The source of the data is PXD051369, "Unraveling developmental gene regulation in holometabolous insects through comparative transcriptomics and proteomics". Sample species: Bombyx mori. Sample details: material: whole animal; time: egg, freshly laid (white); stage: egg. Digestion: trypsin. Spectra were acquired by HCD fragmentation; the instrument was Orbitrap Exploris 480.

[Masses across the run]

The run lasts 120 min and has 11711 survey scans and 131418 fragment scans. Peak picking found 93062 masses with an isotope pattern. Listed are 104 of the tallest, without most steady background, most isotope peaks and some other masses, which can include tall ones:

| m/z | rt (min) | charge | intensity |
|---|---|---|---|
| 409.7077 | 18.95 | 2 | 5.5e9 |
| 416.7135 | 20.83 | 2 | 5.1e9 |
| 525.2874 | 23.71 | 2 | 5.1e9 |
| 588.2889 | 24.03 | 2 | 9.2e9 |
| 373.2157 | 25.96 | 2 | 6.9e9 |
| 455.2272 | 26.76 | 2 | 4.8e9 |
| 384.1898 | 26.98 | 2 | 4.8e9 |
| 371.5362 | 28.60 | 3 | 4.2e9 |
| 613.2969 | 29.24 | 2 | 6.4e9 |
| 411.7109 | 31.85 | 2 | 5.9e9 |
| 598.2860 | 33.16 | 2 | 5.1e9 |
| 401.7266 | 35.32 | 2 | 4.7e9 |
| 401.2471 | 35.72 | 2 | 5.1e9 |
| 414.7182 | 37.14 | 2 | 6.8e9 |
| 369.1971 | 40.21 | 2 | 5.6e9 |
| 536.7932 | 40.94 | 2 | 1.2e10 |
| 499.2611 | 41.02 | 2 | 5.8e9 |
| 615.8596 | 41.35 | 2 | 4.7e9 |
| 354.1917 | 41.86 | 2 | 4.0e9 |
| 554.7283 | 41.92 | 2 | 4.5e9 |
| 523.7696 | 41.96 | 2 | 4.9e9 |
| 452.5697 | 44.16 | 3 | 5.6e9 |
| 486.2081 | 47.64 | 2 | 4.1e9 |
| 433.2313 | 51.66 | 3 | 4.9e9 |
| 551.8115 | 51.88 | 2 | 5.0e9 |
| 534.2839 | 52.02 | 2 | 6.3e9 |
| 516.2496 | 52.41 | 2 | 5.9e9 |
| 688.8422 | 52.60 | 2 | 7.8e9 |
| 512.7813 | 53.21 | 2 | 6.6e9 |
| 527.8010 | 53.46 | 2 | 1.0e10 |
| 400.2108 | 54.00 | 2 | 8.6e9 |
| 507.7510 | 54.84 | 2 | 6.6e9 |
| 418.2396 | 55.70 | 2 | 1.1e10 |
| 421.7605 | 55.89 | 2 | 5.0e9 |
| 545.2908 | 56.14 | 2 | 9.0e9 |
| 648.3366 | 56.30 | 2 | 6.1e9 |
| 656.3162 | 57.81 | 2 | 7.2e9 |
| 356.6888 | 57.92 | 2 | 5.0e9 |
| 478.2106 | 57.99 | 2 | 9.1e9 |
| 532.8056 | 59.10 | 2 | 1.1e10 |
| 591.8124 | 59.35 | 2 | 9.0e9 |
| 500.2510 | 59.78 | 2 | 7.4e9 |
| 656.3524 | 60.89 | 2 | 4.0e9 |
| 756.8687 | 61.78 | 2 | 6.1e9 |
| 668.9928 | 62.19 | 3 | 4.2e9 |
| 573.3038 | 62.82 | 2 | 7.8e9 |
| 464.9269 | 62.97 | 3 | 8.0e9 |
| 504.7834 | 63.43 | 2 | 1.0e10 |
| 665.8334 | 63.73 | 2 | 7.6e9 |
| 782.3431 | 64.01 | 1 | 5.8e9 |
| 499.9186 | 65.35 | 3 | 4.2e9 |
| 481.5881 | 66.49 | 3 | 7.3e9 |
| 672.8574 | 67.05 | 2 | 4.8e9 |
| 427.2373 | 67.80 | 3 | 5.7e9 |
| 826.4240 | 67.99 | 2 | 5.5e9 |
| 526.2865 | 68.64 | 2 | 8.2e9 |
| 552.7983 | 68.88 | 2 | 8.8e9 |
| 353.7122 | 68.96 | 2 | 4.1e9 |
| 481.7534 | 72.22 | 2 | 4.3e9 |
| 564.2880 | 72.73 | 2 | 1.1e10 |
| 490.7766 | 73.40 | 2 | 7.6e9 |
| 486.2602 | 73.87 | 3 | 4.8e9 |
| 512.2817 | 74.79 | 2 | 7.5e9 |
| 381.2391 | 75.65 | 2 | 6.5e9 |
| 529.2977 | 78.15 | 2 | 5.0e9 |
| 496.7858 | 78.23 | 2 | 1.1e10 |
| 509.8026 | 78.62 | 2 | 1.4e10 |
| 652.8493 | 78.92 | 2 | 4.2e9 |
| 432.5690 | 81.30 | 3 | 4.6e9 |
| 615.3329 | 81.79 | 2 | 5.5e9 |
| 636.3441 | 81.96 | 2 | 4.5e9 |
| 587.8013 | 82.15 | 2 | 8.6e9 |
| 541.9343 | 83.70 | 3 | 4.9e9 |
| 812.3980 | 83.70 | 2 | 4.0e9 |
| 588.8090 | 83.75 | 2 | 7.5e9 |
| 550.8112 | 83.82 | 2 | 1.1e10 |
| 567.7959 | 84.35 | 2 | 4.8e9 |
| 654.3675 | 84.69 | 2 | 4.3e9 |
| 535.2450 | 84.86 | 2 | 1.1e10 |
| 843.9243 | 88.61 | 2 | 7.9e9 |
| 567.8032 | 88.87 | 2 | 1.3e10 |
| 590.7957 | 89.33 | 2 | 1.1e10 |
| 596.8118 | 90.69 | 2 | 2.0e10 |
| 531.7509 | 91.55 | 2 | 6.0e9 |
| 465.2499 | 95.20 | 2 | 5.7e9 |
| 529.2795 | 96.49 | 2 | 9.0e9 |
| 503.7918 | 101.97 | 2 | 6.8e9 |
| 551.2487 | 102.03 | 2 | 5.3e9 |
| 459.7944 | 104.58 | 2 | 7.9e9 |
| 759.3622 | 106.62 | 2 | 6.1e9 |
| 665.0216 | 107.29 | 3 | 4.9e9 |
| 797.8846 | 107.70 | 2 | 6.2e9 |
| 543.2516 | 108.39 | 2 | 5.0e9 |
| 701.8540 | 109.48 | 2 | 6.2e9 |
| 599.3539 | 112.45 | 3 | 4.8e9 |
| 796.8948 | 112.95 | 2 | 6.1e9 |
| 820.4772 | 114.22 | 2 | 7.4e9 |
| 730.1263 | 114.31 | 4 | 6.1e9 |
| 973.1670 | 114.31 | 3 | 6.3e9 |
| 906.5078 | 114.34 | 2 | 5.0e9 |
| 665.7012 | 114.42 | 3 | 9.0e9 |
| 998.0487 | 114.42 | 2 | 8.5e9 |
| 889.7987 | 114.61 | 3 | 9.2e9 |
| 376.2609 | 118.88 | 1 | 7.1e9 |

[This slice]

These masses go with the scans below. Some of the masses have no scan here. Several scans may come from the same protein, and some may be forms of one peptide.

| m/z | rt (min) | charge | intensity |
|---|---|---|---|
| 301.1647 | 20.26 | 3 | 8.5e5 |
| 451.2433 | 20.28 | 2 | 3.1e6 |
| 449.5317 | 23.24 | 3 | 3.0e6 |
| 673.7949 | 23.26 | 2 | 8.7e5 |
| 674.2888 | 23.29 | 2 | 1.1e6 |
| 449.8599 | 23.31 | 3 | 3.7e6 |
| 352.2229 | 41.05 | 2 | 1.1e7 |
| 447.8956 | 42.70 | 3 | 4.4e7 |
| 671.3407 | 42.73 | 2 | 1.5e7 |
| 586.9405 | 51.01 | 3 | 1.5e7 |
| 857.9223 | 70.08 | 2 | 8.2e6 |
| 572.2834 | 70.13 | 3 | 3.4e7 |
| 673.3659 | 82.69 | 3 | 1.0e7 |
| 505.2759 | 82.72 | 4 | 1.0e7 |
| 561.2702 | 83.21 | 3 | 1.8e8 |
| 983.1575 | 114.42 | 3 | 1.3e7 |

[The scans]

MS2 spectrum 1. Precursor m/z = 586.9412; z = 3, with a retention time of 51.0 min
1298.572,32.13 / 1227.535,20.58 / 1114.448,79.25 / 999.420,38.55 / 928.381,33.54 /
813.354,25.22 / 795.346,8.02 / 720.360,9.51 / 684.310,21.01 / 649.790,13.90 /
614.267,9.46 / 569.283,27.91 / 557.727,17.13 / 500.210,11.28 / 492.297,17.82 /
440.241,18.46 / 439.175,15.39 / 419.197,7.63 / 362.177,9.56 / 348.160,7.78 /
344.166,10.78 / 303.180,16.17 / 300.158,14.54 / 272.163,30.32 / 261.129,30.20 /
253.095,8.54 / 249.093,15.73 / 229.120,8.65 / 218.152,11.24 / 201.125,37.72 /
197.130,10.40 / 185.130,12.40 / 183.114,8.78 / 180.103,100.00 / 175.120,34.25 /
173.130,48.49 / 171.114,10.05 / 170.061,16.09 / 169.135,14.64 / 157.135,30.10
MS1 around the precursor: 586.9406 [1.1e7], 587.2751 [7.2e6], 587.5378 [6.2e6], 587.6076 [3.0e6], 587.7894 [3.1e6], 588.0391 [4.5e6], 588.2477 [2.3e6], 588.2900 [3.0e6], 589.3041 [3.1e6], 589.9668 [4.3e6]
Match: IM[+15.9949]TVAIDADEDEHQR
Estimated probability: 0.99
Could also be: none close
Peak identities:
1298.572,32.13 [y11] / 1227.535,20.58 [y10] / 1114.448,79.25 [y9] / 999.420,38.55 [y8] / 928.381,33.54 [y7] /
813.354,25.22 [y6] / 795.346,8.02 [y6-H2O] / 720.360,9.51 [unassigned] / 684.310,21.01 [y5] / 649.790,13.90 [y11++] /
614.267,9.46 [y10++] / 569.283,27.91 [y4] / 557.727,17.13 [y9++] / 500.210,11.28 [y8++] / 492.297,17.82 [unassigned] /
440.241,18.46 [y3] / 439.175,15.39 [unassigned] / 419.197,7.63 [int. M[+15.9949]TVA] / 362.177,9.56 [b3] / 348.160,7.78 [int. M[+15.9949]TV] /
344.166,10.78 [b3-H2O] / 303.180,16.17 [y2] / 300.158,14.54 [int. AID] / 272.163,30.32 [int. TVA] / 261.129,30.20 [b2] /
253.095,8.54 [unassigned] / 249.093,15.73 [int. M[+15.9949]T] / 229.120,8.65 [int. ID] / 218.152,11.24 [unassigned] / 201.125,37.72 [int. TV] /
197.130,10.40 [b2-CH4SO] / 185.130,12.40 [int. AI] / 183.114,8.78 [int. TV-H2O] / 180.103,100.00 [unassigned] / 175.120,34.25 [y1] /
173.130,48.49 [int. TV-CO] / 171.114,10.05 [int. VA] / 170.061,16.09 [unassigned] / 169.135,14.64 [unassigned] / 157.135,30.10 [int. AI-CO]

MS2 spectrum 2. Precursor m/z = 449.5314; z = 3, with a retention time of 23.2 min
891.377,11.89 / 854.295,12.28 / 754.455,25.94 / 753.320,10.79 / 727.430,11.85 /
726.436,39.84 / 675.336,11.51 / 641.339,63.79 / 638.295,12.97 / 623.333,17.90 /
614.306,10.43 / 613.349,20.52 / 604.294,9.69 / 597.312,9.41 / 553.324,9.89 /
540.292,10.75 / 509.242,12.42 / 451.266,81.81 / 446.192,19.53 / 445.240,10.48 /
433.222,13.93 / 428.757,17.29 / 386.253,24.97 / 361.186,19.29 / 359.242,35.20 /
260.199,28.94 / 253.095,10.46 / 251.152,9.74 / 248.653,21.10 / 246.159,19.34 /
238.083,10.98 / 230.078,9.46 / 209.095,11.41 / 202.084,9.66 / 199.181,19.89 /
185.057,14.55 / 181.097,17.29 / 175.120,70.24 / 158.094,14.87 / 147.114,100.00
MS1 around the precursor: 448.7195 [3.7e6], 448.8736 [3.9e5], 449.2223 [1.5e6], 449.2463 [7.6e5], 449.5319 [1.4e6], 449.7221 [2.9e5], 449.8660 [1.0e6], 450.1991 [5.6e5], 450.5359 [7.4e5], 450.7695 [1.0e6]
Match: DNQVHDYNGER
Estimated probability: 0.99
Could also be: none close
Peak identities:
891.377,11.89 [unassigned] / 854.295,12.28 [unassigned] / 754.455,25.94 [unassigned] / 753.320,10.79 [y6] / 727.430,11.85 [unassigned] /
726.436,39.84 [unassigned] / 675.336,11.51 [unassigned] / 641.339,63.79 [unassigned] / 638.295,12.97 [y5] / 623.333,17.90 [unassigned] /
614.306,10.43 [unassigned] / 613.349,20.52 [unassigned] / 604.294,9.69 [unassigned] / 597.312,9.41 [unassigned] / 553.324,9.89 [unassigned] /
540.292,10.75 [unassigned] / 509.242,12.42 [unassigned] / 451.266,81.81 [unassigned] / 446.192,19.53 [unassigned] / 445.240,10.48 [unassigned] /
433.222,13.93 [unassigned] / 428.757,17.29 [unassigned] / 386.253,24.97 [unassigned] / 361.186,19.29 [y3] / 359.242,35.20 [unassigned] /
260.199,28.94 [unassigned] / 253.095,10.46 [unassigned] / 251.152,9.74 [unassigned] / 248.653,21.10 [unassigned] / 246.159,19.34 [unassigned] /
238.083,10.98 [unassigned] / 230.078,9.46 [b2] / 209.095,11.41 [unassigned] / 202.084,9.66 [a2] / 199.181,19.89 [unassigned] /
185.057,14.55 [unassigned] / 181.097,17.29 [y3++] / 175.120,70.24 [y1] / 158.094,14.87 [y1-NH3] / 147.114,100.00 [unassigned]

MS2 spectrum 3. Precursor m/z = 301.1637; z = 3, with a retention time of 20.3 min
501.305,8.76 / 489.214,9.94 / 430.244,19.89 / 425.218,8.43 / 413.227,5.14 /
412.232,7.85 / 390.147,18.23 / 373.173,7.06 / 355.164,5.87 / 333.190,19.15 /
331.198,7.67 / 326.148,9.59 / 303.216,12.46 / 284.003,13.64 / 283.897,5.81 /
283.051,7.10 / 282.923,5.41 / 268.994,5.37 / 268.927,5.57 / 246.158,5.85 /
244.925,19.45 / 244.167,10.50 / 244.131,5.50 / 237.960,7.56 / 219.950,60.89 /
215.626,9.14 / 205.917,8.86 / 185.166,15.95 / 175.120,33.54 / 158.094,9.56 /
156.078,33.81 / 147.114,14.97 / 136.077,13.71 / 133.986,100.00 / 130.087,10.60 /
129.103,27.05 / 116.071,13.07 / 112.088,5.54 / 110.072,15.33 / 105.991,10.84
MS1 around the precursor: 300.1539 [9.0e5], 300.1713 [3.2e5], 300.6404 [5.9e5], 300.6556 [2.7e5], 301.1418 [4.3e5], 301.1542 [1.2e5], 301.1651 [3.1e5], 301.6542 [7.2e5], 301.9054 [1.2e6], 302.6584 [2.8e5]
Match: KDEVPSAR
Estimated probability: 0.99
Could also be: none close
Peak identities:
501.305,8.76 [unassigned] / 489.214,9.94 [unassigned] / 430.244,19.89 [y4] / 425.218,8.43 [unassigned] / 413.227,5.14 [unassigned] /
412.232,7.85 [y4-H2O] / 390.147,18.23 [unassigned] / 373.173,7.06 [b3] / 355.164,5.87 [b3-H2O] / 333.190,19.15 [y3] /
331.198,7.67 [unassigned] / 326.148,9.59 [unassigned] / 303.216,12.46 [unassigned] / 284.003,13.64 [unassigned] / 283.897,5.81 [unassigned] /
283.051,7.10 [unassigned] / 282.923,5.41 [unassigned] / 268.994,5.37 [unassigned] / 268.927,5.57 [unassigned] / 246.158,5.85 [y2] /
244.925,19.45 [unassigned] / 244.167,10.50 [unassigned] / 244.131,5.50 [b2] / 237.960,7.56 [unassigned] / 219.950,60.89 [unassigned] /
215.626,9.14 [y4++] / 205.917,8.86 [unassigned] / 185.166,15.95 [unassigned] / 175.120,33.54 [y1] / 158.094,9.56 [y1-NH3] /
156.078,33.81 [unassigned] / 147.114,14.97 [unassigned] / 136.077,13.71 [unassigned] / 133.986,100.00 [unassigned] / 130.087,10.60 [unassigned] /
129.103,27.05 [unassigned] / 116.071,13.07 [unassigned] / 112.088,5.54 [immonium R-NH3] / 110.072,15.33 [unassigned] / 105.991,10.84 [unassigned]

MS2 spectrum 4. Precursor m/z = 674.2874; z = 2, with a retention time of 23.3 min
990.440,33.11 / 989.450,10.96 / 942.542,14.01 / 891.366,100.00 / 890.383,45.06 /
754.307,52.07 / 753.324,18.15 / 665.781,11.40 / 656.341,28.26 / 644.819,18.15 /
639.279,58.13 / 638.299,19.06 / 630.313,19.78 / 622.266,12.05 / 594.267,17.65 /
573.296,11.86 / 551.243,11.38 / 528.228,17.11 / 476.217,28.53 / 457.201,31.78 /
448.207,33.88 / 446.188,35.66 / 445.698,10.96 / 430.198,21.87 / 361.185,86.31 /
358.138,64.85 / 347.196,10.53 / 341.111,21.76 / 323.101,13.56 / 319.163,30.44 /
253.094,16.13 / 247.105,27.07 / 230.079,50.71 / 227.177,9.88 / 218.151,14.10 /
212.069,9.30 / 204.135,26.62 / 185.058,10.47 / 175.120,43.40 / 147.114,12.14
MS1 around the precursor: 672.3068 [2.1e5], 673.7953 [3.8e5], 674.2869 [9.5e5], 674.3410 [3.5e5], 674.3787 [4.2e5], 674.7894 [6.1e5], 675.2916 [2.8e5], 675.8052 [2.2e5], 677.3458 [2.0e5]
Compared with scan 2, this peptide measures about 0.99 Da heavier. Recurring here: scan 2's b2, y1 and y3. Moved by the same mass: scan 2's y5 to 639.28, y6 to 754.31.
Match: DNQVHDYN[+0.9840]GER
Estimated probability: 0.99
Could also be: none close
Peak identities:
990.440,33.11 [y8] / 989.450,10.96 [unassigned] / 942.542,14.01 [unassigned] / 891.366,100.00 [y7] / 890.383,45.06 [unassigned] /
754.307,52.07 [y6] / 753.324,18.15 [unassigned] / 665.781,11.40 [unassigned] / 656.341,28.26 [unassigned] / 644.819,18.15 [unassigned] /
639.279,58.13 [y5] / 638.299,19.06 [unassigned] / 630.313,19.78 [unassigned] / 622.266,12.05 [unassigned] / 594.267,17.65 [b5] /
573.296,11.86 [unassigned] / 551.243,11.38 [y9-NH3++] / 528.228,17.11 [unassigned] / 476.217,28.53 [y4] / 457.201,31.78 [unassigned] /
448.207,33.88 [unassigned] / 446.188,35.66 [y7++] / 445.698,10.96 [unassigned] / 430.198,21.87 [unassigned] / 361.185,86.31 [y3] /
358.138,64.85 [b3] / 347.196,10.53 [unassigned] / 341.111,21.76 [b3-NH3] / 323.101,13.56 [unassigned] / 319.163,30.44 [unassigned] /
253.094,16.13 [int. HD] / 247.105,27.07 [unassigned] / 230.079,50.71 [b2] / 227.177,9.88 [unassigned] / 218.151,14.10 [unassigned] /
212.069,9.30 [b2-H2O] / 204.135,26.62 [unassigned] / 185.058,10.47 [unassigned] / 175.120,43.40 [y1] / 147.114,12.14 [unassigned]

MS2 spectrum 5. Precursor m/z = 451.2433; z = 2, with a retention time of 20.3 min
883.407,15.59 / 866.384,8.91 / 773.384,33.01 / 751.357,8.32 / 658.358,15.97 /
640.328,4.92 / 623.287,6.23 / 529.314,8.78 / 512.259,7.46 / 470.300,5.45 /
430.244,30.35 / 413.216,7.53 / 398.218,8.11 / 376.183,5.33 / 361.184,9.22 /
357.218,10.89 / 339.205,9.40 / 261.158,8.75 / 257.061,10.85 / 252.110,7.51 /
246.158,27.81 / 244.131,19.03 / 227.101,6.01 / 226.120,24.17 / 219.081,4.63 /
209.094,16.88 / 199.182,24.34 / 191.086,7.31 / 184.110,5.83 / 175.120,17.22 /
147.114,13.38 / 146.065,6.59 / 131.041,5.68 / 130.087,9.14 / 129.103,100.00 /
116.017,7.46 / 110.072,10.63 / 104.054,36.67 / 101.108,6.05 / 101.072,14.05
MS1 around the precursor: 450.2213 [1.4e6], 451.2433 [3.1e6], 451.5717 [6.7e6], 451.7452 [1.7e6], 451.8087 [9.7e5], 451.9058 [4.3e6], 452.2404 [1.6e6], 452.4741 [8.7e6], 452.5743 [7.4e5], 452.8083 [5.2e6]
The same neutral mass as scan 3, at another charge and at about the same time. The peaks in common include scan 3's b2, y1, y2 and y4.
Match: KDEVPSAR
Estimated probability: 0.99
Could also be: none close
Peak identities:
883.407,15.59 [unassigned] / 866.384,8.91 [unassigned] / 773.384,33.01 [y7] / 751.357,8.32 [unassigned] / 658.358,15.97 [y6] /
640.328,4.92 [unassigned] / 623.287,6.23 [unassigned] / 529.314,8.78 [y5] / 512.259,7.46 [unassigned] / 470.300,5.45 [unassigned] /
430.244,30.35 [y4] / 413.216,7.53 [y4-NH3] / 398.218,8.11 [unassigned] / 376.183,5.33 [unassigned] / 361.184,9.22 [unassigned] /
357.218,10.89 [unassigned] / 339.205,9.40 [unassigned] / 261.158,8.75 [unassigned] / 257.061,10.85 [unassigned] / 252.110,7.51 [unassigned] /
246.158,27.81 [y2] / 244.131,19.03 [b2] / 227.101,6.01 [unassigned] / 226.120,24.17 [b2-H2O] / 219.081,4.63 [unassigned] /
209.094,16.88 [unassigned] / 199.182,24.34 [unassigned] / 191.086,7.31 [unassigned] / 184.110,5.83 [unassigned] / 175.120,17.22 [y1] /
147.114,13.38 [unassigned] / 146.065,6.59 [unassigned] / 131.041,5.68 [unassigned] / 130.087,9.14 [unassigned] / 129.103,100.00 [unassigned] /
116.017,7.46 [unassigned] / 110.072,10.63 [unassigned] / 104.054,36.67 [unassigned] / 101.108,6.05 [a1] / 101.072,14.05 [unassigned]

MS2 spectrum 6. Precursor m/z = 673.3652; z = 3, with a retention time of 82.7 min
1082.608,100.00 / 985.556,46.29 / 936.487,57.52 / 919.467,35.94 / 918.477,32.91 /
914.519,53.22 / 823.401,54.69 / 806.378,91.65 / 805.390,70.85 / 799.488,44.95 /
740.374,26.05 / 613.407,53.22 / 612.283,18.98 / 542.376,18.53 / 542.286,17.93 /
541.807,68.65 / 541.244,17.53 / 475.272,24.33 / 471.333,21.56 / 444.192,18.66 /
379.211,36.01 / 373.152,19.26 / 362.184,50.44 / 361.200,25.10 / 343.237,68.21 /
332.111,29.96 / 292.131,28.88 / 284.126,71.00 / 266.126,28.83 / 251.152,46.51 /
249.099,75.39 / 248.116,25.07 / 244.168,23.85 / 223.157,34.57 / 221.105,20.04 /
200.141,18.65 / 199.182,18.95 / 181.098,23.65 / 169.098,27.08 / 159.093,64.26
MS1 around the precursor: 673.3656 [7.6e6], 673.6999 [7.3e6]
Match: QHLLSEDLPADWAAKPVK
Estimated probability: 0.99
Could also be: none close
Peak identities:
1082.608,100.00 [y10] / 985.556,46.29 [y9] / 936.487,57.52 [b8] / 919.467,35.94 [b8-NH3] / 918.477,32.91 [b8-H2O] /
914.519,53.22 [y8] / 823.401,54.69 [b7] / 806.378,91.65 [b7-NH3] / 805.390,70.85 [b7-H2O] / 799.488,44.95 [y7] /
740.374,26.05 [unassigned] / 613.407,53.22 [y6] / 612.283,18.98 [int. PADWAA] / 542.376,18.53 [y5] / 542.286,17.93 [unassigned] /
541.807,68.65 [y10++] / 541.244,17.53 [int. PADWA] / 475.272,24.33 [b4-NH3] / 471.333,21.56 [y4] / 444.192,18.66 [int. ADWA] /
379.211,36.01 [b3] / 373.152,19.26 [int. ADW] / 362.184,50.44 [b3-NH3] / 361.200,25.10 [b3-H2O] / 343.237,68.21 [y3] /
332.111,29.96 [int. SED] / 292.131,28.88 [unassigned] / 284.126,71.00 [int. PAD] / 266.126,28.83 [b2] / 251.152,46.51 [int. HL] /
249.099,75.39 [b2-NH3] / 248.116,25.07 [b2-H2O] / 244.168,23.85 [unassigned] / 223.157,34.57 [int. HL-CO] / 221.105,20.04 [unassigned] /
200.141,18.65 [int. AK] / 199.182,18.95 [unassigned] / 181.098,23.65 [unassigned] / 169.098,27.08 [int. PA] / 159.093,64.26 [immonium W]

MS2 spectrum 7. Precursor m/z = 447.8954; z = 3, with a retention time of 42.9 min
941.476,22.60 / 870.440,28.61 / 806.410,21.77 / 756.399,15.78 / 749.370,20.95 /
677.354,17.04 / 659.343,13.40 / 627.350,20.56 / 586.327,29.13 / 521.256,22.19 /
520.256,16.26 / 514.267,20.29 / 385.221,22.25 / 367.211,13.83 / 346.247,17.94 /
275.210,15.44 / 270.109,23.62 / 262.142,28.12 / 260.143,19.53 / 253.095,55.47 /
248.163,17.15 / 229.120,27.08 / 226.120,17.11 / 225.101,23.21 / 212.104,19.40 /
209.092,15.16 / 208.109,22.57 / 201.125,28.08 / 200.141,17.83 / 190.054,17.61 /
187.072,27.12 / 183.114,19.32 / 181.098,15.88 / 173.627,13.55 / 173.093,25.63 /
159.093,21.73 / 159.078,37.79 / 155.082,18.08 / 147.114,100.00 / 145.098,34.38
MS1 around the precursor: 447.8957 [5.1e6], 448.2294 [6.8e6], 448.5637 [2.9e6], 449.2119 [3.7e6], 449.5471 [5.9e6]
Match: IDATANELEHTK
Estimated probability: 0.99
Could also be: none close
Peak identities:
941.476,22.60 [y8] / 870.440,28.61 [y7] / 806.410,21.77 [unassigned] / 756.399,15.78 [y6] / 749.370,20.95 [unassigned] /
677.354,17.04 [unassigned] / 659.343,13.40 [unassigned] / 627.350,20.56 [y5] / 586.327,29.13 [unassigned] / 521.256,22.19 [unassigned] /
520.256,16.26 [unassigned] / 514.267,20.29 [y4] / 385.221,22.25 [y3] / 367.211,13.83 [y3-H2O] / 346.247,17.94 [unassigned] /
275.210,15.44 [unassigned] / 270.109,23.62 [unassigned] / 262.142,28.12 [unassigned] / 260.143,19.53 [unassigned] / 253.095,55.47 [unassigned] /
248.163,17.15 [y2] / 229.120,27.08 [b2] / 226.120,17.11 [unassigned] / 225.101,23.21 [unassigned] / 212.104,19.40 [unassigned] /
209.092,15.16 [unassigned] / 208.109,22.57 [unassigned] / 201.125,28.08 [a2] / 200.141,17.83 [unassigned] / 190.054,17.61 [unassigned] /
187.072,27.12 [unassigned] / 183.114,19.32 [unassigned] / 181.098,15.88 [unassigned] / 173.627,13.55 [unassigned] / 173.093,25.63 [unassigned] /
159.093,21.73 [unassigned] / 159.078,37.79 [unassigned] / 155.082,18.08 [unassigned] / 147.114,100.00 [y1] / 145.098,34.38 [unassigned]

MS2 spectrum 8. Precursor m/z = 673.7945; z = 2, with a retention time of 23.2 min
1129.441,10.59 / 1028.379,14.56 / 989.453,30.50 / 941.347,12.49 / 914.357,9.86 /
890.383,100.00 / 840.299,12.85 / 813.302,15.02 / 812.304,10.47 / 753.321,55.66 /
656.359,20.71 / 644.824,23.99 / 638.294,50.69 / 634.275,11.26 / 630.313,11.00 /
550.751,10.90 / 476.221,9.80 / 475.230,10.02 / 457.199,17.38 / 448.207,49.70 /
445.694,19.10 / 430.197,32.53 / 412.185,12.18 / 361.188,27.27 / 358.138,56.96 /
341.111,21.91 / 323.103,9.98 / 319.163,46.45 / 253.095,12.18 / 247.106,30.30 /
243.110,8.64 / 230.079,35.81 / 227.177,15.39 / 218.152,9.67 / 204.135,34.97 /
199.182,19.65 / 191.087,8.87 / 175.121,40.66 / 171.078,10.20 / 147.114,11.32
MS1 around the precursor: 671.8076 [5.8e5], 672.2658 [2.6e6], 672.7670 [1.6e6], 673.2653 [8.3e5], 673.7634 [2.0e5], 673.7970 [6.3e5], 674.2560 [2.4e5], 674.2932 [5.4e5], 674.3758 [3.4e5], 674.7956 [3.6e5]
The same neutral mass as scan 2, in a different charge state and at about the same time. Shared peaks include scan 2's b2, y1, y3, y5 and y6.
Match: DNQVHDYNGER
Estimated probability: 0.99
Could also be: none close
Peak identities:
1129.441,10.59 [unassigned] / 1028.379,14.56 [unassigned] / 989.453,30.50 [y8] / 941.347,12.49 [unassigned] / 914.357,9.86 [unassigned] /
890.383,100.00 [y7] / 840.299,12.85 [unassigned] / 813.302,15.02 [unassigned] / 812.304,10.47 [unassigned] / 753.321,55.66 [y6] /
656.359,20.71 [unassigned] / 644.824,23.99 [unassigned] / 638.294,50.69 [y5] / 634.275,11.26 [unassigned] / 630.313,11.00 [unassigned] /
550.751,10.90 [y9-NH3++] / 476.221,9.80 [unassigned] / 475.230,10.02 [y4] / 457.199,17.38 [unassigned] / 448.207,49.70 [unassigned] /
445.694,19.10 [y7++] / 430.197,32.53 [unassigned] / 412.185,12.18 [unassigned] / 361.188,27.27 [y3] / 358.138,56.96 [b3] /
341.111,21.91 [b3-NH3] / 323.103,9.98 [unassigned] / 319.163,46.45 [unassigned] / 253.095,12.18 [int. HD] / 247.106,30.30 [unassigned] /
243.110,8.64 [int. NQ] / 230.079,35.81 [b2] / 227.177,15.39 [unassigned] / 218.152,9.67 [unassigned] / 204.135,34.97 [unassigned] /
199.182,19.65 [unassigned] / 191.087,8.87 [unassigned] / 175.121,40.66 [y1] / 171.078,10.20 [unassigned] / 147.114,11.32 [unassigned]

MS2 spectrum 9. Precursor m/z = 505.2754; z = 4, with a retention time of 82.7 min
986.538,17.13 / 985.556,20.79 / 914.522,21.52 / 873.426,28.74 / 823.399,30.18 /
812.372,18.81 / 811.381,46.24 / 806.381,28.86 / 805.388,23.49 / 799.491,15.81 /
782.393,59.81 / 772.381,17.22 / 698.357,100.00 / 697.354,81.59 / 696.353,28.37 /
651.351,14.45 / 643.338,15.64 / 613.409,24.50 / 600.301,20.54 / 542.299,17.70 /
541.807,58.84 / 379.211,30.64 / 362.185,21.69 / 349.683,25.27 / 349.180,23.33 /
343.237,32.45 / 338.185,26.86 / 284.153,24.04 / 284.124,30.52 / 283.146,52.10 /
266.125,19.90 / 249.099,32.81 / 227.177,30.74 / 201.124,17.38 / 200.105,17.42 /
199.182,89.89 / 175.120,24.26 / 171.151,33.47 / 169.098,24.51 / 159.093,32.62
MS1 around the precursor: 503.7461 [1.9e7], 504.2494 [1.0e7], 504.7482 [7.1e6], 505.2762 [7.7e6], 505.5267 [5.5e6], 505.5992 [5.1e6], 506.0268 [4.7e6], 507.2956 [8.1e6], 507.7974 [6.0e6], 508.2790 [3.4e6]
Same neutral mass as scan 6, at another charge and at about the same time. Shared peaks include that scan's b3, b7, y3, y6, y7, y8, y9 and y10++.
Match: QHLLSEDLPADWAAKPVK
Estimated probability: 0.99
Could also be: none close
Peak identities:
986.538,17.13 [unassigned] / 985.556,20.79 [y9] / 914.522,21.52 [y8] / 873.426,28.74 [unassigned] / 823.399,30.18 [b7] /
812.372,18.81 [unassigned] / 811.381,46.24 [unassigned] / 806.381,28.86 [b7-NH3] / 805.388,23.49 [b7-H2O] / 799.491,15.81 [y7] /
782.393,59.81 [unassigned] / 772.381,17.22 [unassigned] / 698.357,100.00 [unassigned] / 697.354,81.59 [unassigned] / 696.353,28.37 [unassigned] /
651.351,14.45 [unassigned] / 643.338,15.64 [unassigned] / 613.409,24.50 [y6] / 600.301,20.54 [unassigned] / 542.299,17.70 [unassigned] /
541.807,58.84 [y10++] / 379.211,30.64 [b3] / 362.185,21.69 [b3-NH3] / 349.683,25.27 [unassigned] / 349.180,23.33 [unassigned] /
343.237,32.45 [y3] / 338.185,26.86 [unassigned] / 284.153,24.04 [unassigned] / 284.124,30.52 [int. PAD] / 283.146,52.10 [unassigned] /
266.125,19.90 [b2] / 249.099,32.81 [b2-NH3] / 227.177,30.74 [unassigned] / 201.124,17.38 [unassigned] / 200.105,17.42 [unassigned] /
199.182,89.89 [unassigned] / 175.120,24.26 [unassigned] / 171.151,33.47 [unassigned] / 169.098,24.51 [unassigned] / 159.093,32.62 [immonium W]

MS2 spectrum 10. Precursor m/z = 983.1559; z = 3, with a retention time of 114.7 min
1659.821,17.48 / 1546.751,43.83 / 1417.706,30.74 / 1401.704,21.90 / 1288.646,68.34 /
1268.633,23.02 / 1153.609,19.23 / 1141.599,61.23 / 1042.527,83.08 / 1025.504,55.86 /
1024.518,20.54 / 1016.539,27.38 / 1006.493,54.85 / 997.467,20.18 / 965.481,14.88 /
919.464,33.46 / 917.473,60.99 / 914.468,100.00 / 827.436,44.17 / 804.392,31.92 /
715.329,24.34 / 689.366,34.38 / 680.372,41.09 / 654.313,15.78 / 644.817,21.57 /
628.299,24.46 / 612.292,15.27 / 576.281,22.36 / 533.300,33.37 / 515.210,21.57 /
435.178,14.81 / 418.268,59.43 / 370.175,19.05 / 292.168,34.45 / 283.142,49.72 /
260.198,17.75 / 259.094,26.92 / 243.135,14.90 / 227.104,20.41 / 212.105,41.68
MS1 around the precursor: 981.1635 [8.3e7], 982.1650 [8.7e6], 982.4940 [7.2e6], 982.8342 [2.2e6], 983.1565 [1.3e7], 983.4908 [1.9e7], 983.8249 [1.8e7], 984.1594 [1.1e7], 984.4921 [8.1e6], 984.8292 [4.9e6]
Match: YKPSSNELSPNAIEEFVQSFFDGTLK
Estimated probability: 0.99
Could also be: none close
Peak identities:
1659.821,17.48 [y14] / 1546.751,43.83 [y13] / 1417.706,30.74 [y12] / 1401.704,21.90 [b13] / 1288.646,68.34 [unassigned] /
1268.633,23.02 [unassigned] / 1153.609,19.23 [unassigned] / 1141.599,61.23 [y10] / 1042.527,83.08 [y9] / 1025.504,55.86 [y9-NH3] /
1024.518,20.54 [y9-H2O] / 1016.539,27.38 [unassigned] / 1006.493,54.85 [b9] / 997.467,20.18 [unassigned] / 965.481,14.88 [unassigned] /
919.464,33.46 [b8] / 917.473,60.99 [unassigned] / 914.468,100.00 [y8] / 827.436,44.17 [y7] / 804.392,31.92 [unassigned] /
715.329,24.34 [unassigned] / 689.366,34.38 [unassigned] / 680.372,41.09 [y6] / 654.313,15.78 [int. PNAIEE] / 644.817,21.57 [b12++] /
628.299,24.46 [int. PSSNEL] / 612.292,15.27 [unassigned] / 576.281,22.36 [unassigned] / 533.300,33.37 [y5] / 515.210,21.57 [int. PSSNE] /
435.178,14.81 [unassigned] / 418.268,59.43 [y4] / 370.175,19.05 [int. SPNA] / 292.168,34.45 [b2] / 283.142,49.72 [int. PNA] /
260.198,17.75 [y2] / 259.094,26.92 [int. EE] / 243.135,14.90 [int. EL] / 227.104,20.41 [unassigned] / 212.105,41.68 [int. PN]

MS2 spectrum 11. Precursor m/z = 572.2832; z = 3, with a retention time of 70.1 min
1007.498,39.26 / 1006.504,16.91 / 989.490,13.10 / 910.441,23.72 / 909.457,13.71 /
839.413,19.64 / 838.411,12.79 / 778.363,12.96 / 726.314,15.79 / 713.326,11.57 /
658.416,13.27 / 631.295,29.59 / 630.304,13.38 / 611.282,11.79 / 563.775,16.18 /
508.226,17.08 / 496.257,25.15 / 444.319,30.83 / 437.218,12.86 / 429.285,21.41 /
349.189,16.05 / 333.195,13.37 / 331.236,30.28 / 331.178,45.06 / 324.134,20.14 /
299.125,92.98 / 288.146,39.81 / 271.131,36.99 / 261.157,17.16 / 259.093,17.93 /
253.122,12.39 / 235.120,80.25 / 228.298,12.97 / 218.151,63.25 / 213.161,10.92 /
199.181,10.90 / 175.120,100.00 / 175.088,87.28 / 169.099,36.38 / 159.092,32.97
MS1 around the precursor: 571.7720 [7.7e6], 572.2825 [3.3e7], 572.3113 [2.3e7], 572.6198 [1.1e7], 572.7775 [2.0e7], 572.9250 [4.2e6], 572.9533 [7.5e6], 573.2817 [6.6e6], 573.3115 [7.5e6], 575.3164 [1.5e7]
Match: LGEHFENDDDVIIAK
Estimated probability: 0.90
Could also be: none close
Peak identities:
1007.498,39.26 [unassigned] / 1006.504,16.91 [unassigned] / 989.490,13.10 [unassigned] / 910.441,23.72 [unassigned] / 909.457,13.71 [unassigned] /
839.413,19.64 [unassigned] / 838.411,12.79 [unassigned] / 778.363,12.96 [unassigned] / 726.314,15.79 [unassigned] / 713.326,11.57 [b6] /
658.416,13.27 [y6] / 631.295,29.59 [y11-NH3++] / 630.304,13.38 [unassigned] / 611.282,11.79 [unassigned] / 563.775,16.18 [unassigned] /
508.226,17.08 [unassigned] / 496.257,25.15 [unassigned] / 444.319,30.83 [y4] / 437.218,12.86 [b4] / 429.285,21.41 [unassigned] /
349.189,16.05 [unassigned] / 333.195,13.37 [unassigned] / 331.236,30.28 [y3] / 331.178,45.06 [unassigned] / 324.134,20.14 [unassigned] /
299.125,92.98 [unassigned] / 288.146,39.81 [unassigned] / 271.131,36.99 [unassigned] / 261.157,17.16 [unassigned] / 259.093,17.93 [unassigned] /
253.122,12.39 [unassigned] / 235.120,80.25 [unassigned] / 228.298,12.97 [unassigned] / 218.151,63.25 [y2] / 213.161,10.92 [unassigned] /
199.181,10.90 [unassigned] / 175.120,100.00 [unassigned] / 175.088,87.28 [unassigned] / 169.099,36.38 [unassigned] / 159.092,32.97 [unassigned]

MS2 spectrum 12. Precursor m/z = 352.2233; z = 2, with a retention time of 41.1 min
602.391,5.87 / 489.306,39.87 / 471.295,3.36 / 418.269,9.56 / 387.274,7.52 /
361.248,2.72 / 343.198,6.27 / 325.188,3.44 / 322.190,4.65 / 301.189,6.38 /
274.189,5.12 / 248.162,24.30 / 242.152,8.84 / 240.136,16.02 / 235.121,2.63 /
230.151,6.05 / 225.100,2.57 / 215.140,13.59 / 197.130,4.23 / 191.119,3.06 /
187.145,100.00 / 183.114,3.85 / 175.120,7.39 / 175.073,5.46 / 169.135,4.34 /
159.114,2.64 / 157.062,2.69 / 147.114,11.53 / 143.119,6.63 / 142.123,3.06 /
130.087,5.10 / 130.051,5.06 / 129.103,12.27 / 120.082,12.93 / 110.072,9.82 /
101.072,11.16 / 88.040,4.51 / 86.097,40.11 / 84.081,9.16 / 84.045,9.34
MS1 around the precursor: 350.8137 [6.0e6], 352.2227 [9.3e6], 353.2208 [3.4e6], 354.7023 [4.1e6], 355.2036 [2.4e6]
Match: TLAGLTK
Estimated probability: 0.95
Could also be: none close
Peak identities:
602.391,5.87 [y6] / 489.306,39.87 [y5] / 471.295,3.36 [y5-H2O] / 418.269,9.56 [y4] / 387.274,7.52 [unassigned] /
361.248,2.72 [y3] / 343.198,6.27 [b4] / 325.188,3.44 [b4-H2O] / 322.190,4.65 [unassigned] / 301.189,6.38 [unassigned] /
274.189,5.12 [unassigned] / 248.162,24.30 [y2] / 242.152,8.84 [int. LAG] / 240.136,16.02 [unassigned] / 235.121,2.63 [unassigned] /
230.151,6.05 [y2-H2O] / 225.100,2.57 [unassigned] / 215.140,13.59 [b2] / 197.130,4.23 [b2-H2O] / 191.119,3.06 [unassigned] /
187.145,100.00 [a2] / 183.114,3.85 [unassigned] / 175.120,7.39 [unassigned] / 175.073,5.46 [unassigned] / 169.135,4.34 [unassigned] /
159.114,2.64 [unassigned] / 157.062,2.69 [unassigned] / 147.114,11.53 [y1] / 143.119,6.63 [unassigned] / 142.123,3.06 [unassigned] /
130.087,5.10 [y1-NH3] / 130.051,5.06 [unassigned] / 129.103,12.27 [y1-H2O] / 120.082,12.93 [unassigned] / 110.072,9.82 [unassigned] /
101.072,11.16 [unassigned] / 88.040,4.51 [unassigned] / 86.097,40.11 [immonium L/I] / 84.081,9.16 [immonium K-NH3] / 84.045,9.34 [unassigned]

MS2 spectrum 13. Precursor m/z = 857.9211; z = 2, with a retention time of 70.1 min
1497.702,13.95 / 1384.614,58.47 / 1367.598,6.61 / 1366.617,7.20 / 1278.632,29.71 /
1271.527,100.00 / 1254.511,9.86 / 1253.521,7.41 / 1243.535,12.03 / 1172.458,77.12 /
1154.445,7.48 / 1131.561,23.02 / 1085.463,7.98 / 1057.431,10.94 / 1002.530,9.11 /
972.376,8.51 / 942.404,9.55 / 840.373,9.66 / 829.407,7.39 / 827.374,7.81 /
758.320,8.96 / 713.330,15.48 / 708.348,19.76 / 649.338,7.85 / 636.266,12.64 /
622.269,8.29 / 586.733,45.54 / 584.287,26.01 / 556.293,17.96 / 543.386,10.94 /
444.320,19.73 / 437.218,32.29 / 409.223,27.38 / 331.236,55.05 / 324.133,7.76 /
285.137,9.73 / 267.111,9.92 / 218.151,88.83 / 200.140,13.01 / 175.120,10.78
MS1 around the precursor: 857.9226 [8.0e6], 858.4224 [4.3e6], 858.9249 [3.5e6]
Same neutral mass as scan 11, in a different charge state and at about the same time. Shared peaks include scan 11's b4, b6, y2, y3 and y4.
Match: LGEHFENDDDVIIAK
Estimated probability: 0.99
Could also be: none close
Peak identities:
1497.702,13.95 [b13] / 1384.614,58.47 [b12] / 1367.598,6.61 [unassigned] / 1366.617,7.20 [unassigned] / 1278.632,29.71 [y11] /
1271.527,100.00 [b11] / 1254.511,9.86 [b11-NH3] / 1253.521,7.41 [b11-H2O] / 1243.535,12.03 [a11] / 1172.458,77.12 [b10] /
1154.445,7.48 [b10-H2O] / 1131.561,23.02 [y10] / 1085.463,7.98 [unassigned] / 1057.431,10.94 [b9] / 1002.530,9.11 [unassigned] /
972.376,8.51 [unassigned] / 942.404,9.55 [b8] / 840.373,9.66 [unassigned] / 829.407,7.39 [unassigned] / 827.374,7.81 [b7] /
758.320,8.96 [unassigned] / 713.330,15.48 [b6] / 708.348,19.76 [y12++] / 649.338,7.85 [unassigned] / 636.266,12.64 [b11++] /
622.269,8.29 [unassigned] / 586.733,45.54 [b10++] / 584.287,26.01 [b5] / 556.293,17.96 [a5] / 543.386,10.94 [y5] /
444.320,19.73 [y4] / 437.218,32.29 [b4] / 409.223,27.38 [a4] / 331.236,55.05 [y3] / 324.133,7.76 [int. GEH] /
285.137,9.73 [int. HF] / 267.111,9.92 [int. EH] / 218.151,88.83 [y2] / 200.140,13.01 [y2-H2O] / 175.120,10.78 [unassigned]

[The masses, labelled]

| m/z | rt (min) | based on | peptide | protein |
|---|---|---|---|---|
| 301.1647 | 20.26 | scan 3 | KDEVPSAR | PDI |
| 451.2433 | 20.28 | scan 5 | KDEVPSAR | PDI |
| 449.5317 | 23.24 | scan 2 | DNQVHDYNGER | PDI |
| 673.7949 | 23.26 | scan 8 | DNQVHDYNGER | PDI |
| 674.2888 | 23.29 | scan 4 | DNQVHDYN[+0.9840]GER | PDI |
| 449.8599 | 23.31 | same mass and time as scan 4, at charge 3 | DNQVHDYN[+0.9840]GER | PDI |
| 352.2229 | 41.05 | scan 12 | TLAGLTK | PDI |
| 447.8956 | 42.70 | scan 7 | IDATANELEHTK | PDI |
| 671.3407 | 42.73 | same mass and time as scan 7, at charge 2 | IDATANELEHTK | PDI |
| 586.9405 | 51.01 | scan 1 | IM[+15.9949]TVAIDADEDEHQR | PDI |
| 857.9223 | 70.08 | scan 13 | LGEHFENDDDVIIAK | PDI |
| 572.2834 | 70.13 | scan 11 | LGEHFENDDDVIIAK | PDI |
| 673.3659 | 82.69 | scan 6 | QHLLSEDLPADWAAKPVK | PDI |
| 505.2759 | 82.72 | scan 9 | QHLLSEDLPADWAAKPVK | PDI |
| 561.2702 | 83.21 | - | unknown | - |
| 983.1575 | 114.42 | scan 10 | YKPSSNELSPNAIEEFVQSFFDGTLK | PDI |

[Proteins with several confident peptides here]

- Scans 1, 2, 3, 4, 5, 6, 7, 8, 9, 10, 11, 12 and 13: 8 peptides of Protein disulfide-isomerase (PDI, Q9GPH2). These scans cover residues 284-298, 307-314, 325-368, 408-434 and 447-464 of its 494 residues.